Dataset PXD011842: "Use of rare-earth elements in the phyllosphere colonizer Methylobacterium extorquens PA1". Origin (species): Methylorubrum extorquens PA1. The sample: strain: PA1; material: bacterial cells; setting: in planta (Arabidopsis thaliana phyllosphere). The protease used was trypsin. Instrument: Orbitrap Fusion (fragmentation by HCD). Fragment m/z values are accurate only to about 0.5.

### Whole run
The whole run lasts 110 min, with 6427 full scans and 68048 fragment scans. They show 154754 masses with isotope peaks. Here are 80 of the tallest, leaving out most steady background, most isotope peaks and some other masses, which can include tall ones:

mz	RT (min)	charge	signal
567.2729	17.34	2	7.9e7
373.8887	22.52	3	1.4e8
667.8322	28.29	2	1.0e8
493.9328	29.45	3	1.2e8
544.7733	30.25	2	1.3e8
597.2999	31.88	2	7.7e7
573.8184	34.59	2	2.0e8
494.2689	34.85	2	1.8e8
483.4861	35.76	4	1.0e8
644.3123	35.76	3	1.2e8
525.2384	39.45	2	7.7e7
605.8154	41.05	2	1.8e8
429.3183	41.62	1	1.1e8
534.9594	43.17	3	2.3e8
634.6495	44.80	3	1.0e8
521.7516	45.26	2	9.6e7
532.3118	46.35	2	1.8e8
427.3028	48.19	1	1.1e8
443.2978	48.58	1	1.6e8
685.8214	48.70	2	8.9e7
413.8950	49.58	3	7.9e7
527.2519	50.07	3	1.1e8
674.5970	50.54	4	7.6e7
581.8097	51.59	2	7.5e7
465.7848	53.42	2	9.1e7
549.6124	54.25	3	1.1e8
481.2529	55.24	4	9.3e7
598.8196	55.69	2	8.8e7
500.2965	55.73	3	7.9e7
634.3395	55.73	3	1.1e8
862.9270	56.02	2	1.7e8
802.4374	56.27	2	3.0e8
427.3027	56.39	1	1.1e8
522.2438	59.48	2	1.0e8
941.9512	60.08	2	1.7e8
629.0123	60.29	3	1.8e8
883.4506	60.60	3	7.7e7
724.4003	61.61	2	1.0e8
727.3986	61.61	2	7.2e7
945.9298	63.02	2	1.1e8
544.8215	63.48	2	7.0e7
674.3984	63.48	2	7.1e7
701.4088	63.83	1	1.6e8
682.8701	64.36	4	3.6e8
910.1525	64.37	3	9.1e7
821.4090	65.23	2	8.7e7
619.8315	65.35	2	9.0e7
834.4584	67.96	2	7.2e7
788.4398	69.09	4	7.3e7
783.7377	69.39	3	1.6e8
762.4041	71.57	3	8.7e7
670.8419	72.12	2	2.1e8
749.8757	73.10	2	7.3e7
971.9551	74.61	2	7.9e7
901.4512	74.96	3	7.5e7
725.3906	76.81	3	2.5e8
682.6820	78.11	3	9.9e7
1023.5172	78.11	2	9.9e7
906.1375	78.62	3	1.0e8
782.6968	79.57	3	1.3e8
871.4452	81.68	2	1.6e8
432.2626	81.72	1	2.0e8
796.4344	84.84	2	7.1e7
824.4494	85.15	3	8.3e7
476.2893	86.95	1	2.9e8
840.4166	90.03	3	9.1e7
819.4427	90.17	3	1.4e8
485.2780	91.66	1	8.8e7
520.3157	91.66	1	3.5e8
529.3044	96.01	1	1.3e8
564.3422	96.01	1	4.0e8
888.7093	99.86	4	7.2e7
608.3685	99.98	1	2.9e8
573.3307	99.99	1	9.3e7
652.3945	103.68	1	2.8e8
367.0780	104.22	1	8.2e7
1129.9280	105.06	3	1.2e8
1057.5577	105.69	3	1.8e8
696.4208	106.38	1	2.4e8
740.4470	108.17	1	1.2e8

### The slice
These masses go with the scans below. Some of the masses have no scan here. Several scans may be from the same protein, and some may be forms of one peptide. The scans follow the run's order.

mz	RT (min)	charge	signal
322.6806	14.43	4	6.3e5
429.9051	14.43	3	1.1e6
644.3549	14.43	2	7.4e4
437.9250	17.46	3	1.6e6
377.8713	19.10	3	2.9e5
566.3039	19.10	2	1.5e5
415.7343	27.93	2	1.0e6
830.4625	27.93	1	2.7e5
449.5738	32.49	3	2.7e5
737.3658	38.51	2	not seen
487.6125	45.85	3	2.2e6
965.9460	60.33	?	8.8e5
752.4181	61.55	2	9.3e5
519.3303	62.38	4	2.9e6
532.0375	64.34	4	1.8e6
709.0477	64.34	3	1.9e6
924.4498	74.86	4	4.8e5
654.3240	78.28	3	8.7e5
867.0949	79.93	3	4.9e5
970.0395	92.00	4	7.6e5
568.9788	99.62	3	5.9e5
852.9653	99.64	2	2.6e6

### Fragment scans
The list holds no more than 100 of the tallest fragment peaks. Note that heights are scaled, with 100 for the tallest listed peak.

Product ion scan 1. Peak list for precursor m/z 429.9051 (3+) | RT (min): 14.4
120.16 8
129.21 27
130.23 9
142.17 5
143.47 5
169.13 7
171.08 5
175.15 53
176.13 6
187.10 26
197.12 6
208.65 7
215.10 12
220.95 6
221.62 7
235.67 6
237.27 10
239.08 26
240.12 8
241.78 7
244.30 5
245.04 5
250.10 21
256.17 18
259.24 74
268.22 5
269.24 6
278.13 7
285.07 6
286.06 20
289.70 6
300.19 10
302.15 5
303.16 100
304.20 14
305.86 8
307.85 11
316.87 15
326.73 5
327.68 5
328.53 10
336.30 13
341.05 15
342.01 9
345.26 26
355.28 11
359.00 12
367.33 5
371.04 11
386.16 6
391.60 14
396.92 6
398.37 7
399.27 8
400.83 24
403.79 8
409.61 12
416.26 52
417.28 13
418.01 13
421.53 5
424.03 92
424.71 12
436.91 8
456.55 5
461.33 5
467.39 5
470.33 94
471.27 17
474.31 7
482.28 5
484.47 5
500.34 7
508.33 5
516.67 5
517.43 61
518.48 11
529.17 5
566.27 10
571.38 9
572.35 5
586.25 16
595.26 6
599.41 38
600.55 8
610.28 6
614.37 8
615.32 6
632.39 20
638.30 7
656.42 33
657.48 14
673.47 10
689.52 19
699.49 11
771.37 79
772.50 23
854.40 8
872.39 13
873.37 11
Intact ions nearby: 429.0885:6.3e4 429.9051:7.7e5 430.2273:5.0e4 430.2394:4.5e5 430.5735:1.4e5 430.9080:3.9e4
Possible sequences:
1. VRVDEGDTIKR, 99%
Fragment matches:
y1: 175.15
y2: 303.16
y3: 416.26
y4: 517.43
y4(2+): 259.24
y5: 632.39
y5(2+): 316.87
y6: 689.52
y6(2+): 345.26
y8(2+): 467.39
b2: 256.17
b3: 355.28
b4: 470.33
b5: 599.41
b5(2+): 300.19
b6: 656.42
b7: 771.37
b8: 872.39
b8(2+): 436.91
y3-18: 398.37
y3-17: 399.27
y4-17: 500.34
b8-18: 854.40
precursor-18(3+): 424.03
y3 M+1: 417.28
b4 M+1: 471.27
y4 M+1: 518.48
b5 M+1: 600.55
b6 M+1: 657.48
b7 M+1: 772.50

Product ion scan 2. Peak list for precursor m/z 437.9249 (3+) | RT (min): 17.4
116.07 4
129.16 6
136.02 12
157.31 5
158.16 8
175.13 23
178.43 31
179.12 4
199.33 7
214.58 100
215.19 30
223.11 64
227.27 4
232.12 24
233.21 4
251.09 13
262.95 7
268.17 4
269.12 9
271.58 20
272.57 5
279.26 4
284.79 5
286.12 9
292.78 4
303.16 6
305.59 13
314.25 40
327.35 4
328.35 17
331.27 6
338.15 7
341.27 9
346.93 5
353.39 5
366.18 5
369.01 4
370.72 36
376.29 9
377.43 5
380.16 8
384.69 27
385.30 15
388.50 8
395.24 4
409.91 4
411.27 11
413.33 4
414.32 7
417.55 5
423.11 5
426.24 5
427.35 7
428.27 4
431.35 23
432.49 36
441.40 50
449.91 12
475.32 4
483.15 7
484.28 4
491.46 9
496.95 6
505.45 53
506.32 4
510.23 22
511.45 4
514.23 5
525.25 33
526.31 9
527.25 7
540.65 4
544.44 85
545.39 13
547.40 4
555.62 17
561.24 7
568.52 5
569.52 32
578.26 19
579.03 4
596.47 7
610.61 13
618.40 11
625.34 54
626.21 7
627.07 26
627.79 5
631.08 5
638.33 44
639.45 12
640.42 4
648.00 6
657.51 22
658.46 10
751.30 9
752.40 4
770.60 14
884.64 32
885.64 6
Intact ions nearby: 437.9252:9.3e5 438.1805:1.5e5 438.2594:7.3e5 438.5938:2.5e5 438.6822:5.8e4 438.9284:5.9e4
Possible sequences:
1. RRDNLILQQR, 99%
Fragment matches:
y1: 175.13
y3: 431.35
y4: 544.44
y5: 657.51
y6: 770.60
y7: 884.64
b3(2+): 214.58
b5(2+): 328.35
b6(2+): 384.69
b7(2+): 441.40
b8(2+): 505.45
b9(2+): 569.52
y1-17: 158.16
y3-18: 413.33
y3-17: 414.32
y8-18(2+): 491.46
b3-17: 411.27
a1: 129.16
y4 M+1: 545.39
y5 M+1: 658.46
y7 M+1: 885.64

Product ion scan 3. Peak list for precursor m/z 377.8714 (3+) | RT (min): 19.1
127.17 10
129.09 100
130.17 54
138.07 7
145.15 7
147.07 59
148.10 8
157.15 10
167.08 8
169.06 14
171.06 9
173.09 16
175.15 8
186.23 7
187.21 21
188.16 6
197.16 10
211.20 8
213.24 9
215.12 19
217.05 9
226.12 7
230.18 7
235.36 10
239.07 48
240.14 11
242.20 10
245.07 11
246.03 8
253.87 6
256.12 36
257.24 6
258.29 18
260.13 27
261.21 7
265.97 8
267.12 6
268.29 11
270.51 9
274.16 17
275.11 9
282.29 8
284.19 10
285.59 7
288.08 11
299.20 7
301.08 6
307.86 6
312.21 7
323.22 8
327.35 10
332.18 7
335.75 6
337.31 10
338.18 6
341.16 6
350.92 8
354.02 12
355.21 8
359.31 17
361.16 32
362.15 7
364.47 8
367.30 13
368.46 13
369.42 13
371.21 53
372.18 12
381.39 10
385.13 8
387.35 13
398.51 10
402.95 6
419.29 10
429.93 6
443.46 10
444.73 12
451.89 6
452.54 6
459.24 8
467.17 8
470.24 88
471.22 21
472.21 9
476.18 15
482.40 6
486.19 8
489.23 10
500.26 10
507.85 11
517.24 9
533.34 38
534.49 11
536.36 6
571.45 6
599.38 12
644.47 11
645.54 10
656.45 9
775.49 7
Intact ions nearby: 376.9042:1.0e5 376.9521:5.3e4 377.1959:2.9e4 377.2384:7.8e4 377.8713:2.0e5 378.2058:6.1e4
Compared with scan 1, this peptide measures about 156.10 Da lighter. The peaks in common include that scan's b2 and b4. Moved by the same mass: that scan's y2 to 147.07 (y1 here), y3 to 260.13 (y2 here), y4 to 361.16 (y3 here), y5 to 476.18 (y4 here), y6 to 533.34 (y5 here).
Possible sequences:
1. VRVDEGDTIK, 99%
Fragment matches:
y1: 147.07
y2: 260.13
y3: 361.16
y4: 476.18
y5: 533.34
b2: 256.12
b4: 470.24
y4-17: 459.24
y1-18 or b2(2+): 129.09
b2-17 or y4(2+): 239.07
y3 M+1: 362.15
b4 M+1: 471.22
y5 M+1: 534.49

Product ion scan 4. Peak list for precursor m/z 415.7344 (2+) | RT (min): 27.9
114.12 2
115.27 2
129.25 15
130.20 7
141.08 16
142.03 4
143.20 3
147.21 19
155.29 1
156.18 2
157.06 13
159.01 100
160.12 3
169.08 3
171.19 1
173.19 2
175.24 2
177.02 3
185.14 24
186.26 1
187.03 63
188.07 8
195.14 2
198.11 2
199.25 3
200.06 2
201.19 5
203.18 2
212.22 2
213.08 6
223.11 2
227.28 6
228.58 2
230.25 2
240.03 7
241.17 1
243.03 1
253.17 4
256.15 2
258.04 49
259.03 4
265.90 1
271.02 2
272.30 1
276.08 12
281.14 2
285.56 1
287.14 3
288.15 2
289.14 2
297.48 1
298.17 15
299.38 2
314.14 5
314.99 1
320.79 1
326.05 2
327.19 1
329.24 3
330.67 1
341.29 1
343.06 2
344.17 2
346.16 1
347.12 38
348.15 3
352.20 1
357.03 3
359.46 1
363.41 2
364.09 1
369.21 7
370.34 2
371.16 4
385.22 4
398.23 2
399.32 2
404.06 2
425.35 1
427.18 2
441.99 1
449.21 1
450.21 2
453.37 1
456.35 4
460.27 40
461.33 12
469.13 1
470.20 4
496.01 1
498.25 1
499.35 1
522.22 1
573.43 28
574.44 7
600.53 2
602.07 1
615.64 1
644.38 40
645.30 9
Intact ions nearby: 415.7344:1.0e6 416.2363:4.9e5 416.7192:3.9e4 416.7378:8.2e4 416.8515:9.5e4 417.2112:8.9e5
Possible sequences:
1. DAAIIAEK, 99%
Fragment matches:
y1: 147.21
y2: 276.08
y3: 347.12
y4: 460.27
y5: 573.43
y6: 644.38
b2: 187.03
b3: 258.04
b4: 371.16
y3-18: 329.24
b2-18: 169.08
b3-18: 240.03
a2: 159.01
y4 M+1: 461.33
y5 M+1: 574.44
y6 M+1: 645.30

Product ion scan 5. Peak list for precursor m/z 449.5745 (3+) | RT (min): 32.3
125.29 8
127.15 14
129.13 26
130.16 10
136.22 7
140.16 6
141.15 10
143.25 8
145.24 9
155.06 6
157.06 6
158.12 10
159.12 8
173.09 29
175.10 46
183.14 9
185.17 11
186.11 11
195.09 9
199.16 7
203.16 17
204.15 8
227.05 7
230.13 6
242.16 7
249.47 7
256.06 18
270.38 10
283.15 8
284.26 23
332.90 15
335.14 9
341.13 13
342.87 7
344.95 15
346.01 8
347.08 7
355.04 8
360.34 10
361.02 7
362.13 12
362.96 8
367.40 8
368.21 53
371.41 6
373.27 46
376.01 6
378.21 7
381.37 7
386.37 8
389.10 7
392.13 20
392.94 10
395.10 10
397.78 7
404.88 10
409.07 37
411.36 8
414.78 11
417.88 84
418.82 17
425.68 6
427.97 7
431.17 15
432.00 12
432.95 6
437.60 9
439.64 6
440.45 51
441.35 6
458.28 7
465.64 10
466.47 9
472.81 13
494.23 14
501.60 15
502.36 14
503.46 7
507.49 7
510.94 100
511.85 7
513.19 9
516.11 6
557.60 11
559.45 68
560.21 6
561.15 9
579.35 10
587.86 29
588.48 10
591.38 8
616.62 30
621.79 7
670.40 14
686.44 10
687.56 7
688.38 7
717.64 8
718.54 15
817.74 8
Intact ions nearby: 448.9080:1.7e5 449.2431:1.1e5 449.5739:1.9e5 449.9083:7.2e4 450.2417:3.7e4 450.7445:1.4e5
Possible sequences:
1. DGGPWVAVRPHR, 99%
Fragment matches:
y1: 175.10
y3: 409.07
y6(2+): 368.21
y7(2+): 417.88
y8(2+): 510.94
y9(2+): 559.45
y9(3+): 373.27
y10(2+): 587.86
y11(2+): 616.62
b2: 173.09
b3: 230.13
b5: 513.19
y1-17: 158.12
b2-18: 155.06

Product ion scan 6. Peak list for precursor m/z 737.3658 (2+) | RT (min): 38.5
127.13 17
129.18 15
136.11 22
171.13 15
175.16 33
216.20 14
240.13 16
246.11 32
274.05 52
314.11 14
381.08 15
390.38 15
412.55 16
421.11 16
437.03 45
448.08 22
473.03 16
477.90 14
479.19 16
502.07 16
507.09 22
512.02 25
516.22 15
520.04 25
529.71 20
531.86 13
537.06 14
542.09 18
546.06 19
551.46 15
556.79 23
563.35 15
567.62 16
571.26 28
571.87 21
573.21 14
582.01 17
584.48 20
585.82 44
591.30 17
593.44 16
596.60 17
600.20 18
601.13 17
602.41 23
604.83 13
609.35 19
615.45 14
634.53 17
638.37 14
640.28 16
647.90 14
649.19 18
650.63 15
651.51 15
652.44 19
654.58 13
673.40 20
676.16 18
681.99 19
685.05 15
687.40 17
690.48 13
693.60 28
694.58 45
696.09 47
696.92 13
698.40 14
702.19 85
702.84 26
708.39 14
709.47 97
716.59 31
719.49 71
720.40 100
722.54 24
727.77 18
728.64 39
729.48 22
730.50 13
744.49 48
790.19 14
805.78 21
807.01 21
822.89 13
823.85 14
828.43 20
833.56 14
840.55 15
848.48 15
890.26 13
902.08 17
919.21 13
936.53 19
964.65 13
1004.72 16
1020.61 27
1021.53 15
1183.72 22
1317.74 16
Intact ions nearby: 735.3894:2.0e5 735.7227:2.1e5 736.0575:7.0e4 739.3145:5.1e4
Possible sequences: no reliable match

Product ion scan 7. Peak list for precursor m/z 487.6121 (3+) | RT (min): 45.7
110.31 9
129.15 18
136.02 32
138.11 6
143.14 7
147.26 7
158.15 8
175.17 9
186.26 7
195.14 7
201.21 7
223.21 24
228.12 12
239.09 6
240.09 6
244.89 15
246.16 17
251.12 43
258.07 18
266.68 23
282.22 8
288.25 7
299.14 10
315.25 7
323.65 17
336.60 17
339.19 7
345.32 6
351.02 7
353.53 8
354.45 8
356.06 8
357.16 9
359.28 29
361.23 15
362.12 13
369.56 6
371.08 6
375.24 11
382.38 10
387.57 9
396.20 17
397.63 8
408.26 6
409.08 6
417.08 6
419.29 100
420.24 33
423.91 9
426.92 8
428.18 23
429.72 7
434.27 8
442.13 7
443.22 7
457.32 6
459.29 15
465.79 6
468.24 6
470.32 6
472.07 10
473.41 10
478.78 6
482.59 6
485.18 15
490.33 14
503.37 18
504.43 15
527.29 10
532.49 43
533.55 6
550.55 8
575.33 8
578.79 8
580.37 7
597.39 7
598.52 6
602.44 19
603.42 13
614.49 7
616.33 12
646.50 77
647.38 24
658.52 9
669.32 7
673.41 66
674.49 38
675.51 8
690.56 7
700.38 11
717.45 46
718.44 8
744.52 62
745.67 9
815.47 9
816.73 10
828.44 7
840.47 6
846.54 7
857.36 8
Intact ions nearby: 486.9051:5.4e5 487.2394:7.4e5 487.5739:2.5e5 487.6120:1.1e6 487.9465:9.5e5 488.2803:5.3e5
Possible sequences:
1. HLPAINAAGIQEVK, 99%
Fragment matches:
y1: 147.26
y2: 246.16
y3: 375.24
y4: 503.37
y5: 616.33
y6: 673.41
y7: 744.52
y8: 815.47
y8(2+): 408.26
b2: 251.12
b4: 419.29
b5: 532.49
b5(2+): 266.68
b6: 646.50
b7: 717.45
b7(2+): 359.28
y1-18: 129.15
a2: 223.21
b4 M+1: 420.24
b5 M+1: 533.55
b6 M+1: 647.38
y6 M+1: 674.49
b7 M+1: 718.44
y7 M+1: 745.67

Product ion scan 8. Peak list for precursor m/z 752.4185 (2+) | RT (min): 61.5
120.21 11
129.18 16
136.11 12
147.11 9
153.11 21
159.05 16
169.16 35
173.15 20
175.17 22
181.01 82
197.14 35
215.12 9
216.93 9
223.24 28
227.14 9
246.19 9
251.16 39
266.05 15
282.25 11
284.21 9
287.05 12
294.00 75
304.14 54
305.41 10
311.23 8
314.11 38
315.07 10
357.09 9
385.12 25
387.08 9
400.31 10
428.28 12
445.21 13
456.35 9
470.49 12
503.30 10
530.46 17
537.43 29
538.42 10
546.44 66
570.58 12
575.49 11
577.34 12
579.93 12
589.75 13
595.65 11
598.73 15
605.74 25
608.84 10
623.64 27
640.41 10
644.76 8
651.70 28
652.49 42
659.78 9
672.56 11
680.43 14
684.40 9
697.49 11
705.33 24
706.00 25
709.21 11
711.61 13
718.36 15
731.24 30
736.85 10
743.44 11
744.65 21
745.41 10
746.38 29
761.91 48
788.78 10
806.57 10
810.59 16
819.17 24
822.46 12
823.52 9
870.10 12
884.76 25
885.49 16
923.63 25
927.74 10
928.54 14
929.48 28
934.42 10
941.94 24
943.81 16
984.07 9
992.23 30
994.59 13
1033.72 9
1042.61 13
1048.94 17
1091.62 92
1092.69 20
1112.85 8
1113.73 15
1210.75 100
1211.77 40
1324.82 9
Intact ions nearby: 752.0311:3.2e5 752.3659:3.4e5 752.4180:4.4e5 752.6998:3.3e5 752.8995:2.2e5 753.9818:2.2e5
Against scan 7, the neutral mass is about 43.01 Da heavier. The peaks in common include that scan's y1, y2 and y4. Moved by the same mass: that scan's b2 to 294.00, b5 to 575.49.
Possible sequences:
1. (+43.01)-HLPAINAAGIQEVK, 80%
Fragment matches:
y1: 147.11
y2: 246.19
y4: 503.30
y9: 929.48
y10: 1042.61
y11: 1113.73
y12: 1210.75
b1: 181.01
b2: 294.00
b5: 575.49
a1: 153.11
a2: 266.05
y12 M+1: 1211.77

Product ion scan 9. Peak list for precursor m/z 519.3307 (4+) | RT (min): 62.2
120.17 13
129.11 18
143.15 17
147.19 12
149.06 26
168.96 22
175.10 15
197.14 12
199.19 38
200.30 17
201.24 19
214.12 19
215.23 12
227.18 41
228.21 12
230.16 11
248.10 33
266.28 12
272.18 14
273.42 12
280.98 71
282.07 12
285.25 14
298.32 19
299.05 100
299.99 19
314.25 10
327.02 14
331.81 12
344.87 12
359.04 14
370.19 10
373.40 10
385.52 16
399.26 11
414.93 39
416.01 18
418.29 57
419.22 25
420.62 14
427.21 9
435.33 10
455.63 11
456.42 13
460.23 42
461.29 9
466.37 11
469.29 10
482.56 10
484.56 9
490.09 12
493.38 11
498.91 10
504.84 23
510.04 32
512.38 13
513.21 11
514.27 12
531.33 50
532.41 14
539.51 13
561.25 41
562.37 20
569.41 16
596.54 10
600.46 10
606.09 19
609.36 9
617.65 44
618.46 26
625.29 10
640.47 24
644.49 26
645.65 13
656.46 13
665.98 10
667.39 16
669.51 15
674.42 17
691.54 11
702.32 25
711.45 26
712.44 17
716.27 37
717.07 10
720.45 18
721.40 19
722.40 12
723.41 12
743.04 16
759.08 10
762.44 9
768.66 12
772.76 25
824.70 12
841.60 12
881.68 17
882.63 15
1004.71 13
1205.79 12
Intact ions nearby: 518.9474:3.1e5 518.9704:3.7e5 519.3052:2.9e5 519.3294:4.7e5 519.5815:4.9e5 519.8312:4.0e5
Possible sequences:
1. LLAEGKKPIQGVPVLLGITK, 99%
Fragment matches:
y1: 147.19
y2: 248.10
y4: 418.29
y5: 531.33
y6: 644.49
y10(2+): 498.91
y16(2+): 824.70
b2: 227.18
b3: 298.32
b4: 427.21
b12(2+): 617.65
b14(2+): 716.27
b15(2+): 772.76
y1-18: 129.11
y2-18: 230.16
a2: 199.19
a4: 399.26
y5 M+1: 532.41
y6 M+1: 645.65

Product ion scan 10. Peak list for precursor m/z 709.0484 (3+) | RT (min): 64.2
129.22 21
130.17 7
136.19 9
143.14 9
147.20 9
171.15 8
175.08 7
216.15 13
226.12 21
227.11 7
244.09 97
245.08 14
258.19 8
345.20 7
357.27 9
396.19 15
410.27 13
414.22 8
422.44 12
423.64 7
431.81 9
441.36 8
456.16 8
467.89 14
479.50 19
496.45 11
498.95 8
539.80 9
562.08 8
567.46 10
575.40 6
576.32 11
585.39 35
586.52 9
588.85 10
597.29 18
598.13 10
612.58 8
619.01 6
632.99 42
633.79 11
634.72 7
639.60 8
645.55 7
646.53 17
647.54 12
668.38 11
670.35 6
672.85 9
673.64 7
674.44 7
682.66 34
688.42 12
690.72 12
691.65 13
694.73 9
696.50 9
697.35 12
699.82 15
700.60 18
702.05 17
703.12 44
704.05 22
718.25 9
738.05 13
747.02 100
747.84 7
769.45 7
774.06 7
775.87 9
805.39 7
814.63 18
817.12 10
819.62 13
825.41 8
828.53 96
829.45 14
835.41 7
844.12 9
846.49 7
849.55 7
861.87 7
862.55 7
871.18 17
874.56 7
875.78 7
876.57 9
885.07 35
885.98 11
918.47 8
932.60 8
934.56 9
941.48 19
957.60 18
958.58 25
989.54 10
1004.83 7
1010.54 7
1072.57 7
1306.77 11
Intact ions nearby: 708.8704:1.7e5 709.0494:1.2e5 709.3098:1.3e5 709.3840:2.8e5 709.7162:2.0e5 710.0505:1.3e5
Possible sequences:
1. RLTLTPHDGSDAVEYLIPK, 99%
Fragment matches:
y1: 147.20
y2: 244.09
y3: 357.27
y8: 932.60
y12: 1306.77
b5: 585.39
b7(2+): 410.27
b8: 934.56
b8(2+): 467.89
b9(2+): 496.45
b10(2+): 539.80
b11(2+): 597.29
b12(2+): 632.99
b13(2+): 682.66
b14(2+): 747.02
b15(2+): 828.53
b16(2+): 885.07
b17(2+): 941.48
y2-18: 226.12
b14-18(2+): 738.05
a1 or y1-18: 129.22
b7 or b15-18(2+): 819.62
precursor-18(3+): 703.12
immonium Y: 136.19
b5 M+1: 586.52

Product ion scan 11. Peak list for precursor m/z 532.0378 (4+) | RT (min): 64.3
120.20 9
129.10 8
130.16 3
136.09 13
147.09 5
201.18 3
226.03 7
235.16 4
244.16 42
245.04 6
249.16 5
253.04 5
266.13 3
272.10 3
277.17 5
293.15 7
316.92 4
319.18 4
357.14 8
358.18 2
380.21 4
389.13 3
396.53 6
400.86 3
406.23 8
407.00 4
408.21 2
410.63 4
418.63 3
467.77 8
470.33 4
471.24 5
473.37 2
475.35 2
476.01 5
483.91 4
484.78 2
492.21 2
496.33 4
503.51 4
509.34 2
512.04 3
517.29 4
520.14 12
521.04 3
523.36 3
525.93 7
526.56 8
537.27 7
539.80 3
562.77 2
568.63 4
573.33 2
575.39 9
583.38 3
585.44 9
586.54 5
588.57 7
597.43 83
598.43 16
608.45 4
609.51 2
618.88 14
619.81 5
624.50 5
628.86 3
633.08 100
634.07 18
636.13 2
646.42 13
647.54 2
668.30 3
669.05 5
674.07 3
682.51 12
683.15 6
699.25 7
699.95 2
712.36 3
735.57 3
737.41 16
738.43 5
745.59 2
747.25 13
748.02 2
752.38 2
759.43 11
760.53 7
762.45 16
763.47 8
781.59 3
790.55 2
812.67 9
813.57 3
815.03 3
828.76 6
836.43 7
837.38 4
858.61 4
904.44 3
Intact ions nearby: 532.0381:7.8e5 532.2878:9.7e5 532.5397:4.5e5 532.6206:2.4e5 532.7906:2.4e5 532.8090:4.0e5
Same neutral mass as scan 10, at another charge and at about the same time. Recurring here: that scan's b5, b11(2+), b12(2+), b14(2+), y1 and y2.
Possible sequences:
1. RLTLTPHDGSDAVEYLIPK, 99%
Fragment matches:
y1: 147.09
y2: 244.16
y4: 470.33
y6: 762.45
b5: 585.44
b11(2+): 597.43
b12(2+): 633.08
b14(2+): 747.25
y15-18(2+): 812.67
a1 or y1-18: 129.10
b6 or b13(2+): 682.51
immonium Y: 136.09
y6 M+1: 763.47

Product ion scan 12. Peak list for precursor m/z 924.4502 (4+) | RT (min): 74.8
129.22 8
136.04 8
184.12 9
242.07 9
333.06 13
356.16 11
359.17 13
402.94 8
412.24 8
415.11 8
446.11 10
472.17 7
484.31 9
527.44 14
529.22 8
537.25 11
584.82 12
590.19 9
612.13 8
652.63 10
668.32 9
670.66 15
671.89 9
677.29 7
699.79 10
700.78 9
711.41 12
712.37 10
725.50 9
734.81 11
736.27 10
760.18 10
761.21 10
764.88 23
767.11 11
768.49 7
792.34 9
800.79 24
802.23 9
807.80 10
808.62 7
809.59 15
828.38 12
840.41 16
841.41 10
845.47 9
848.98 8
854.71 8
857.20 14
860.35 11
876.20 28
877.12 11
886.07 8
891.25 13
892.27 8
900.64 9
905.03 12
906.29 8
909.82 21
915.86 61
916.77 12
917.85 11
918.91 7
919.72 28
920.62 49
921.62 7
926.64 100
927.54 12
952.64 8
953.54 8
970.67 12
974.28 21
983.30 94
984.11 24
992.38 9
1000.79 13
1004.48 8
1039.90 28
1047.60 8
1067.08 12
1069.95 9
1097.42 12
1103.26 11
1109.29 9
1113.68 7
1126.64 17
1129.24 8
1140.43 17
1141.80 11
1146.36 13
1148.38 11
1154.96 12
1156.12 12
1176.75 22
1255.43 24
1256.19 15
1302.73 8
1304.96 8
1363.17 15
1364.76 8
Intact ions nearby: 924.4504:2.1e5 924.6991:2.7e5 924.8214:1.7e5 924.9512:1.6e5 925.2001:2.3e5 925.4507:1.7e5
Possible sequences:
1. QMLQKVEITDGGDSDILTGDQIDRTELADFNEK, 99%
Fragment matches:
y4: 537.25
y16(2+): 926.64
y17(2+): 983.30
y18(2+): 1039.90
y19(2+): 1097.42
y23(2+): 1255.43
y25(2+): 1363.17
b8: 970.67
b15(2+): 809.59
b2-18: 242.07
b6-17: 711.41
b7-17: 840.41
b8-17: 953.54
b7-17 M+1: 841.41

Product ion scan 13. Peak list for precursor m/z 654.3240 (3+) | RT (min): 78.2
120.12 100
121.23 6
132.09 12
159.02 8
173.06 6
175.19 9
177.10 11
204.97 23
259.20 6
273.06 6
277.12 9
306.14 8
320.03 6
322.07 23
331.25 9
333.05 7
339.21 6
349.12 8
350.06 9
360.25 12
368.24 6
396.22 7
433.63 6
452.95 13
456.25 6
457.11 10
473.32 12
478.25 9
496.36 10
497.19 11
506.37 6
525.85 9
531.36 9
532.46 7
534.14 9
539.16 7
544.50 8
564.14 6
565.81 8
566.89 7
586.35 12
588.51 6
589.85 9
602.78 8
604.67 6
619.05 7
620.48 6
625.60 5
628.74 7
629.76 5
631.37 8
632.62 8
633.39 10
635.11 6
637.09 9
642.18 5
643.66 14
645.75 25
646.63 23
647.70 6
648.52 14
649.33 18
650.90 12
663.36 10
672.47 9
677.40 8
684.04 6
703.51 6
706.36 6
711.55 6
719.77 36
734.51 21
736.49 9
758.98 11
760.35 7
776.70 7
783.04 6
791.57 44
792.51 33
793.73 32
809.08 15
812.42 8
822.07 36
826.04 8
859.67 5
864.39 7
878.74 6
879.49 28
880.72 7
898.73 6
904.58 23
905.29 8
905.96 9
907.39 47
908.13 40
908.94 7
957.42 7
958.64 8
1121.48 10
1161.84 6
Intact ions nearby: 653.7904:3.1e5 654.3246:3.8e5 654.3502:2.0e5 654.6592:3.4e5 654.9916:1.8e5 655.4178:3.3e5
Possible sequences:
1. FGDGFFEEQLGGGFIGRK, 99%
Fragment matches:
y3: 360.25
y4: 473.32
y5: 620.48
y6: 677.40
y7: 734.51
y8: 791.57
y8(2+): 396.22
y9: 904.58
y9(2+): 452.95
y12(2+): 645.75
y13(2+): 719.77
y17(2+): 907.39
b2: 204.97
b17(2+): 908.13
a2: 177.10
precursor-18(3+): 648.52
immonium F: 120.12

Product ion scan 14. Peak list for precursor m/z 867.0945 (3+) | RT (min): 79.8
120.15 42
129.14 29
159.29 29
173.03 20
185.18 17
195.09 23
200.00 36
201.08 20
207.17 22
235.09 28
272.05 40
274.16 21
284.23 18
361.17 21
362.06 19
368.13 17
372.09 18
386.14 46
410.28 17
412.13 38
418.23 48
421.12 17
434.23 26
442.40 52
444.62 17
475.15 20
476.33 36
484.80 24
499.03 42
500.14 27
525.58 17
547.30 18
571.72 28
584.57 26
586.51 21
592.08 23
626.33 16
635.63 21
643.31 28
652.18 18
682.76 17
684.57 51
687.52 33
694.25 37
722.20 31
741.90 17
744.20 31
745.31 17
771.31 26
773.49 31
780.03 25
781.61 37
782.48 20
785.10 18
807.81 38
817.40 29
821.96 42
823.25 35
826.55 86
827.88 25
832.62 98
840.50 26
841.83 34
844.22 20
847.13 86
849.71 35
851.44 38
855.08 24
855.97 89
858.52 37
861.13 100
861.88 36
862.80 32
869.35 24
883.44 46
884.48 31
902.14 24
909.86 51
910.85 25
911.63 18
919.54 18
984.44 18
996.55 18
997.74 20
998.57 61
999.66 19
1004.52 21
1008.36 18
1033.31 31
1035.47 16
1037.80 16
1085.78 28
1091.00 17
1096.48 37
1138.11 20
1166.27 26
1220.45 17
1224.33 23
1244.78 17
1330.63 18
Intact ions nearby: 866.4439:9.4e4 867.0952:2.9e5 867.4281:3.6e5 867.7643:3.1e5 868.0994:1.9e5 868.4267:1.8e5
Possible sequences:
1. TFHIGGAAQIADSSFVESSFEGTIK, 99%
Fragment matches:
y3: 361.17
y4: 418.23
y5: 547.30
y5(2+): 274.16
y6: 694.25
y7: 781.61
y10: 1096.48
y12: 1330.63
b3: 386.14
b9: 883.44
b9(2+): 442.40
b10: 996.55
b12(2+): 592.08
b13(2+): 635.63
b18(2+): 909.86
y1-18: 129.14
b3-18: 368.13
b13-18(2+): 626.33
precursor-18(3+): 861.13
immonium F: 120.15
y7 M+1: 782.48
b9 M+1: 884.48

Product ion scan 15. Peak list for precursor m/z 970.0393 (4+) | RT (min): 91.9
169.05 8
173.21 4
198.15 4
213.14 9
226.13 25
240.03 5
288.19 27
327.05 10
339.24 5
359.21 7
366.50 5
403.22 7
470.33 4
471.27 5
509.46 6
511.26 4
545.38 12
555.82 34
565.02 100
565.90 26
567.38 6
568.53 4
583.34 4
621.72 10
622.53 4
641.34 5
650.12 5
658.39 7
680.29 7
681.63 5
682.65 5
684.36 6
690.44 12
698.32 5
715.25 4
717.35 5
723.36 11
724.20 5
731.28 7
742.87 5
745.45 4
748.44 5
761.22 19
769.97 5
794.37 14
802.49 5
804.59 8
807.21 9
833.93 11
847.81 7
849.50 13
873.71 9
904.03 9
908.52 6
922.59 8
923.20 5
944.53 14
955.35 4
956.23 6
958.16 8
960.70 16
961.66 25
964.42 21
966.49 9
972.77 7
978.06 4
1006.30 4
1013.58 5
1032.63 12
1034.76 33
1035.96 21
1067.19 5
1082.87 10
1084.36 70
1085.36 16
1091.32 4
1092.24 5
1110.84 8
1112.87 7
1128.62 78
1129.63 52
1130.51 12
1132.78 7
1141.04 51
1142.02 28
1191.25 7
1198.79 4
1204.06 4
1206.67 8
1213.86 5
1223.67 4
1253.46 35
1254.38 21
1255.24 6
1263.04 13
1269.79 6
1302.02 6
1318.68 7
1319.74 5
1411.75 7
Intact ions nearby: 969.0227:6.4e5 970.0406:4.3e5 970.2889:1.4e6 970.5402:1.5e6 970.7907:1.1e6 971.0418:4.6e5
Possible sequences:
1. VLTEAAVNGKVDTLDGLKENVIVGSLIPAGTGSLAADIR, 90%
Fragment matches:
y2: 288.19
y3: 403.22
y5: 545.38
y6: 658.39
y7: 745.45
y8: 802.49
y10: 960.70
y12: 1128.62
y12(2+): 565.02
y13(2+): 621.72
y22(2+): 1091.32
b2: 213.14
b7: 684.36
b14: 1411.75
b20(2+): 1034.76
b20(3+): 690.44
b21(2+): 1084.36
b21(3+): 723.36
b22(2+): 1141.04
y11-18: 1013.58
y13-18: 1223.67
b6-18: 567.38
b10-17: 966.49
b25-18(2+): 1253.46
y12 M+1: 1129.63

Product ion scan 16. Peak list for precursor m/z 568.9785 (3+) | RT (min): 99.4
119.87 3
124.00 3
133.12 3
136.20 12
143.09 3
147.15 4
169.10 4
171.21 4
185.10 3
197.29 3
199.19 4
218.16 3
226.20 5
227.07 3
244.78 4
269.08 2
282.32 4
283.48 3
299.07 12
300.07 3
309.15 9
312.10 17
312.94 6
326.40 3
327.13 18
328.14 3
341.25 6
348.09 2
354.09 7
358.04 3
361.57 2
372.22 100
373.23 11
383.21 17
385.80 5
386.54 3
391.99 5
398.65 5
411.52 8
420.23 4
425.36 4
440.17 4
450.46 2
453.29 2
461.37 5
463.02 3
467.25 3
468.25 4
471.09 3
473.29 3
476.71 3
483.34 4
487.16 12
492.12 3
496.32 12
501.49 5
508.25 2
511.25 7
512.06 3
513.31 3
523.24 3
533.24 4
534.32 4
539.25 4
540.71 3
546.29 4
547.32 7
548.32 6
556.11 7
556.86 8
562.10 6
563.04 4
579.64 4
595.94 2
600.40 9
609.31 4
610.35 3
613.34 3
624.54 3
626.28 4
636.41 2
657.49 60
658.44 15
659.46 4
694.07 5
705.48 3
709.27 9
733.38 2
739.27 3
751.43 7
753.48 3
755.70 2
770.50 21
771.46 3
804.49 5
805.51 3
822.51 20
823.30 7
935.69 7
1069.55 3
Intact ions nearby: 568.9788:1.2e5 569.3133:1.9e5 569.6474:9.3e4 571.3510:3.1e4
Possible sequences:
1. YYLPVDAIIGLDPGAK, 99%
Fragment matches:
y1: 147.15
y2: 218.16
y4: 372.22
y5: 487.16
y6: 600.40
y7: 657.49
y8: 770.50
y11: 1069.55
b2: 327.13
b5: 636.41
b6: 751.43
b7: 822.51
b8: 935.69
b2-18: 309.15
a2: 299.07
immonium Y: 136.20
y4 M+1: 373.23
y7 M+1: 658.44

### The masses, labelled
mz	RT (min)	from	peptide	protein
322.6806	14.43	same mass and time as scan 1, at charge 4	VRVDEGDTIKR	rpoC
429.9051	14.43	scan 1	VRVDEGDTIKR	rpoC
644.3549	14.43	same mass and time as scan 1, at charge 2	VRVDEGDTIKR	rpoC
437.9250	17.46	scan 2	RRDNLILQQR	rpoC
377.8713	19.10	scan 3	VRVDEGDTIK	rpoC
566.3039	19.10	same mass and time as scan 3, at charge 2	VRVDEGDTIK	rpoC
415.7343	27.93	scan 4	DAAIIAEK	rpoC
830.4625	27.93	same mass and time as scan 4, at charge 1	DAAIIAEK	rpoC
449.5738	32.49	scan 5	DGGPWVAVRPHR	Uncharacterized protein (A0AAX3WGK3)
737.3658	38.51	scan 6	unknown	-
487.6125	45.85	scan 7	HLPAINAAGIQEVK	rpoC
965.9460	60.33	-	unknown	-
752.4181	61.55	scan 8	(+43.01)-HLPAINAAGIQEVK (uncertain)	rpoC, if the peptide is right
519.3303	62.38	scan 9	LLAEGKKPIQGVPVLLGITK	rpoC
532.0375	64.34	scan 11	RLTLTPHDGSDAVEYLIPK	rpoC
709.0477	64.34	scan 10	RLTLTPHDGSDAVEYLIPK	rpoC
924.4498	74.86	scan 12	QMLQKVEITDGGDSDILTGDQIDRTELADFNEK	rpoC
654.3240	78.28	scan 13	FGDGFFEEQLGGGFIGRK	Uncharacterized protein (A0AAX3WGK3)
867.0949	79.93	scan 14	TFHIGGAAQIADSSFVESSFEGTIK	rpoC
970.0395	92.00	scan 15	VLTEAAVNGKVDTLDGLKENVIVGSLIPAGTGSLAADIR	rpoC
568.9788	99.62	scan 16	YYLPVDAIIGLDPGAK	rpoC
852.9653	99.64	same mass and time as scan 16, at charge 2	YYLPVDAIIGLDPGAK	rpoC

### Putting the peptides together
- Scans 1, 2, 3, 4, 7, 9, 10, 11, 12, 14, 15 and 16: 11 peptides of DNA-directed RNA polymerase subunit beta' (rpoC, A9W8N9, Methylorubrum extorquens). These scans cover residues 873-886, 939-963, 1007-1017, 1101-1116, 1154-1161, 1176-1194, 1261-1313, 1333-1371 and 1376-1385 of its 1405 residues. Scan 8 may belong here too.
- Scans 5 and 13: 2 peptides of Uncharacterized protein (KEC54_26595, A0AAX3WGK3, Methylorubrum extorquens). These scans cover residues 45-56 and 102-119 of its 155 residues.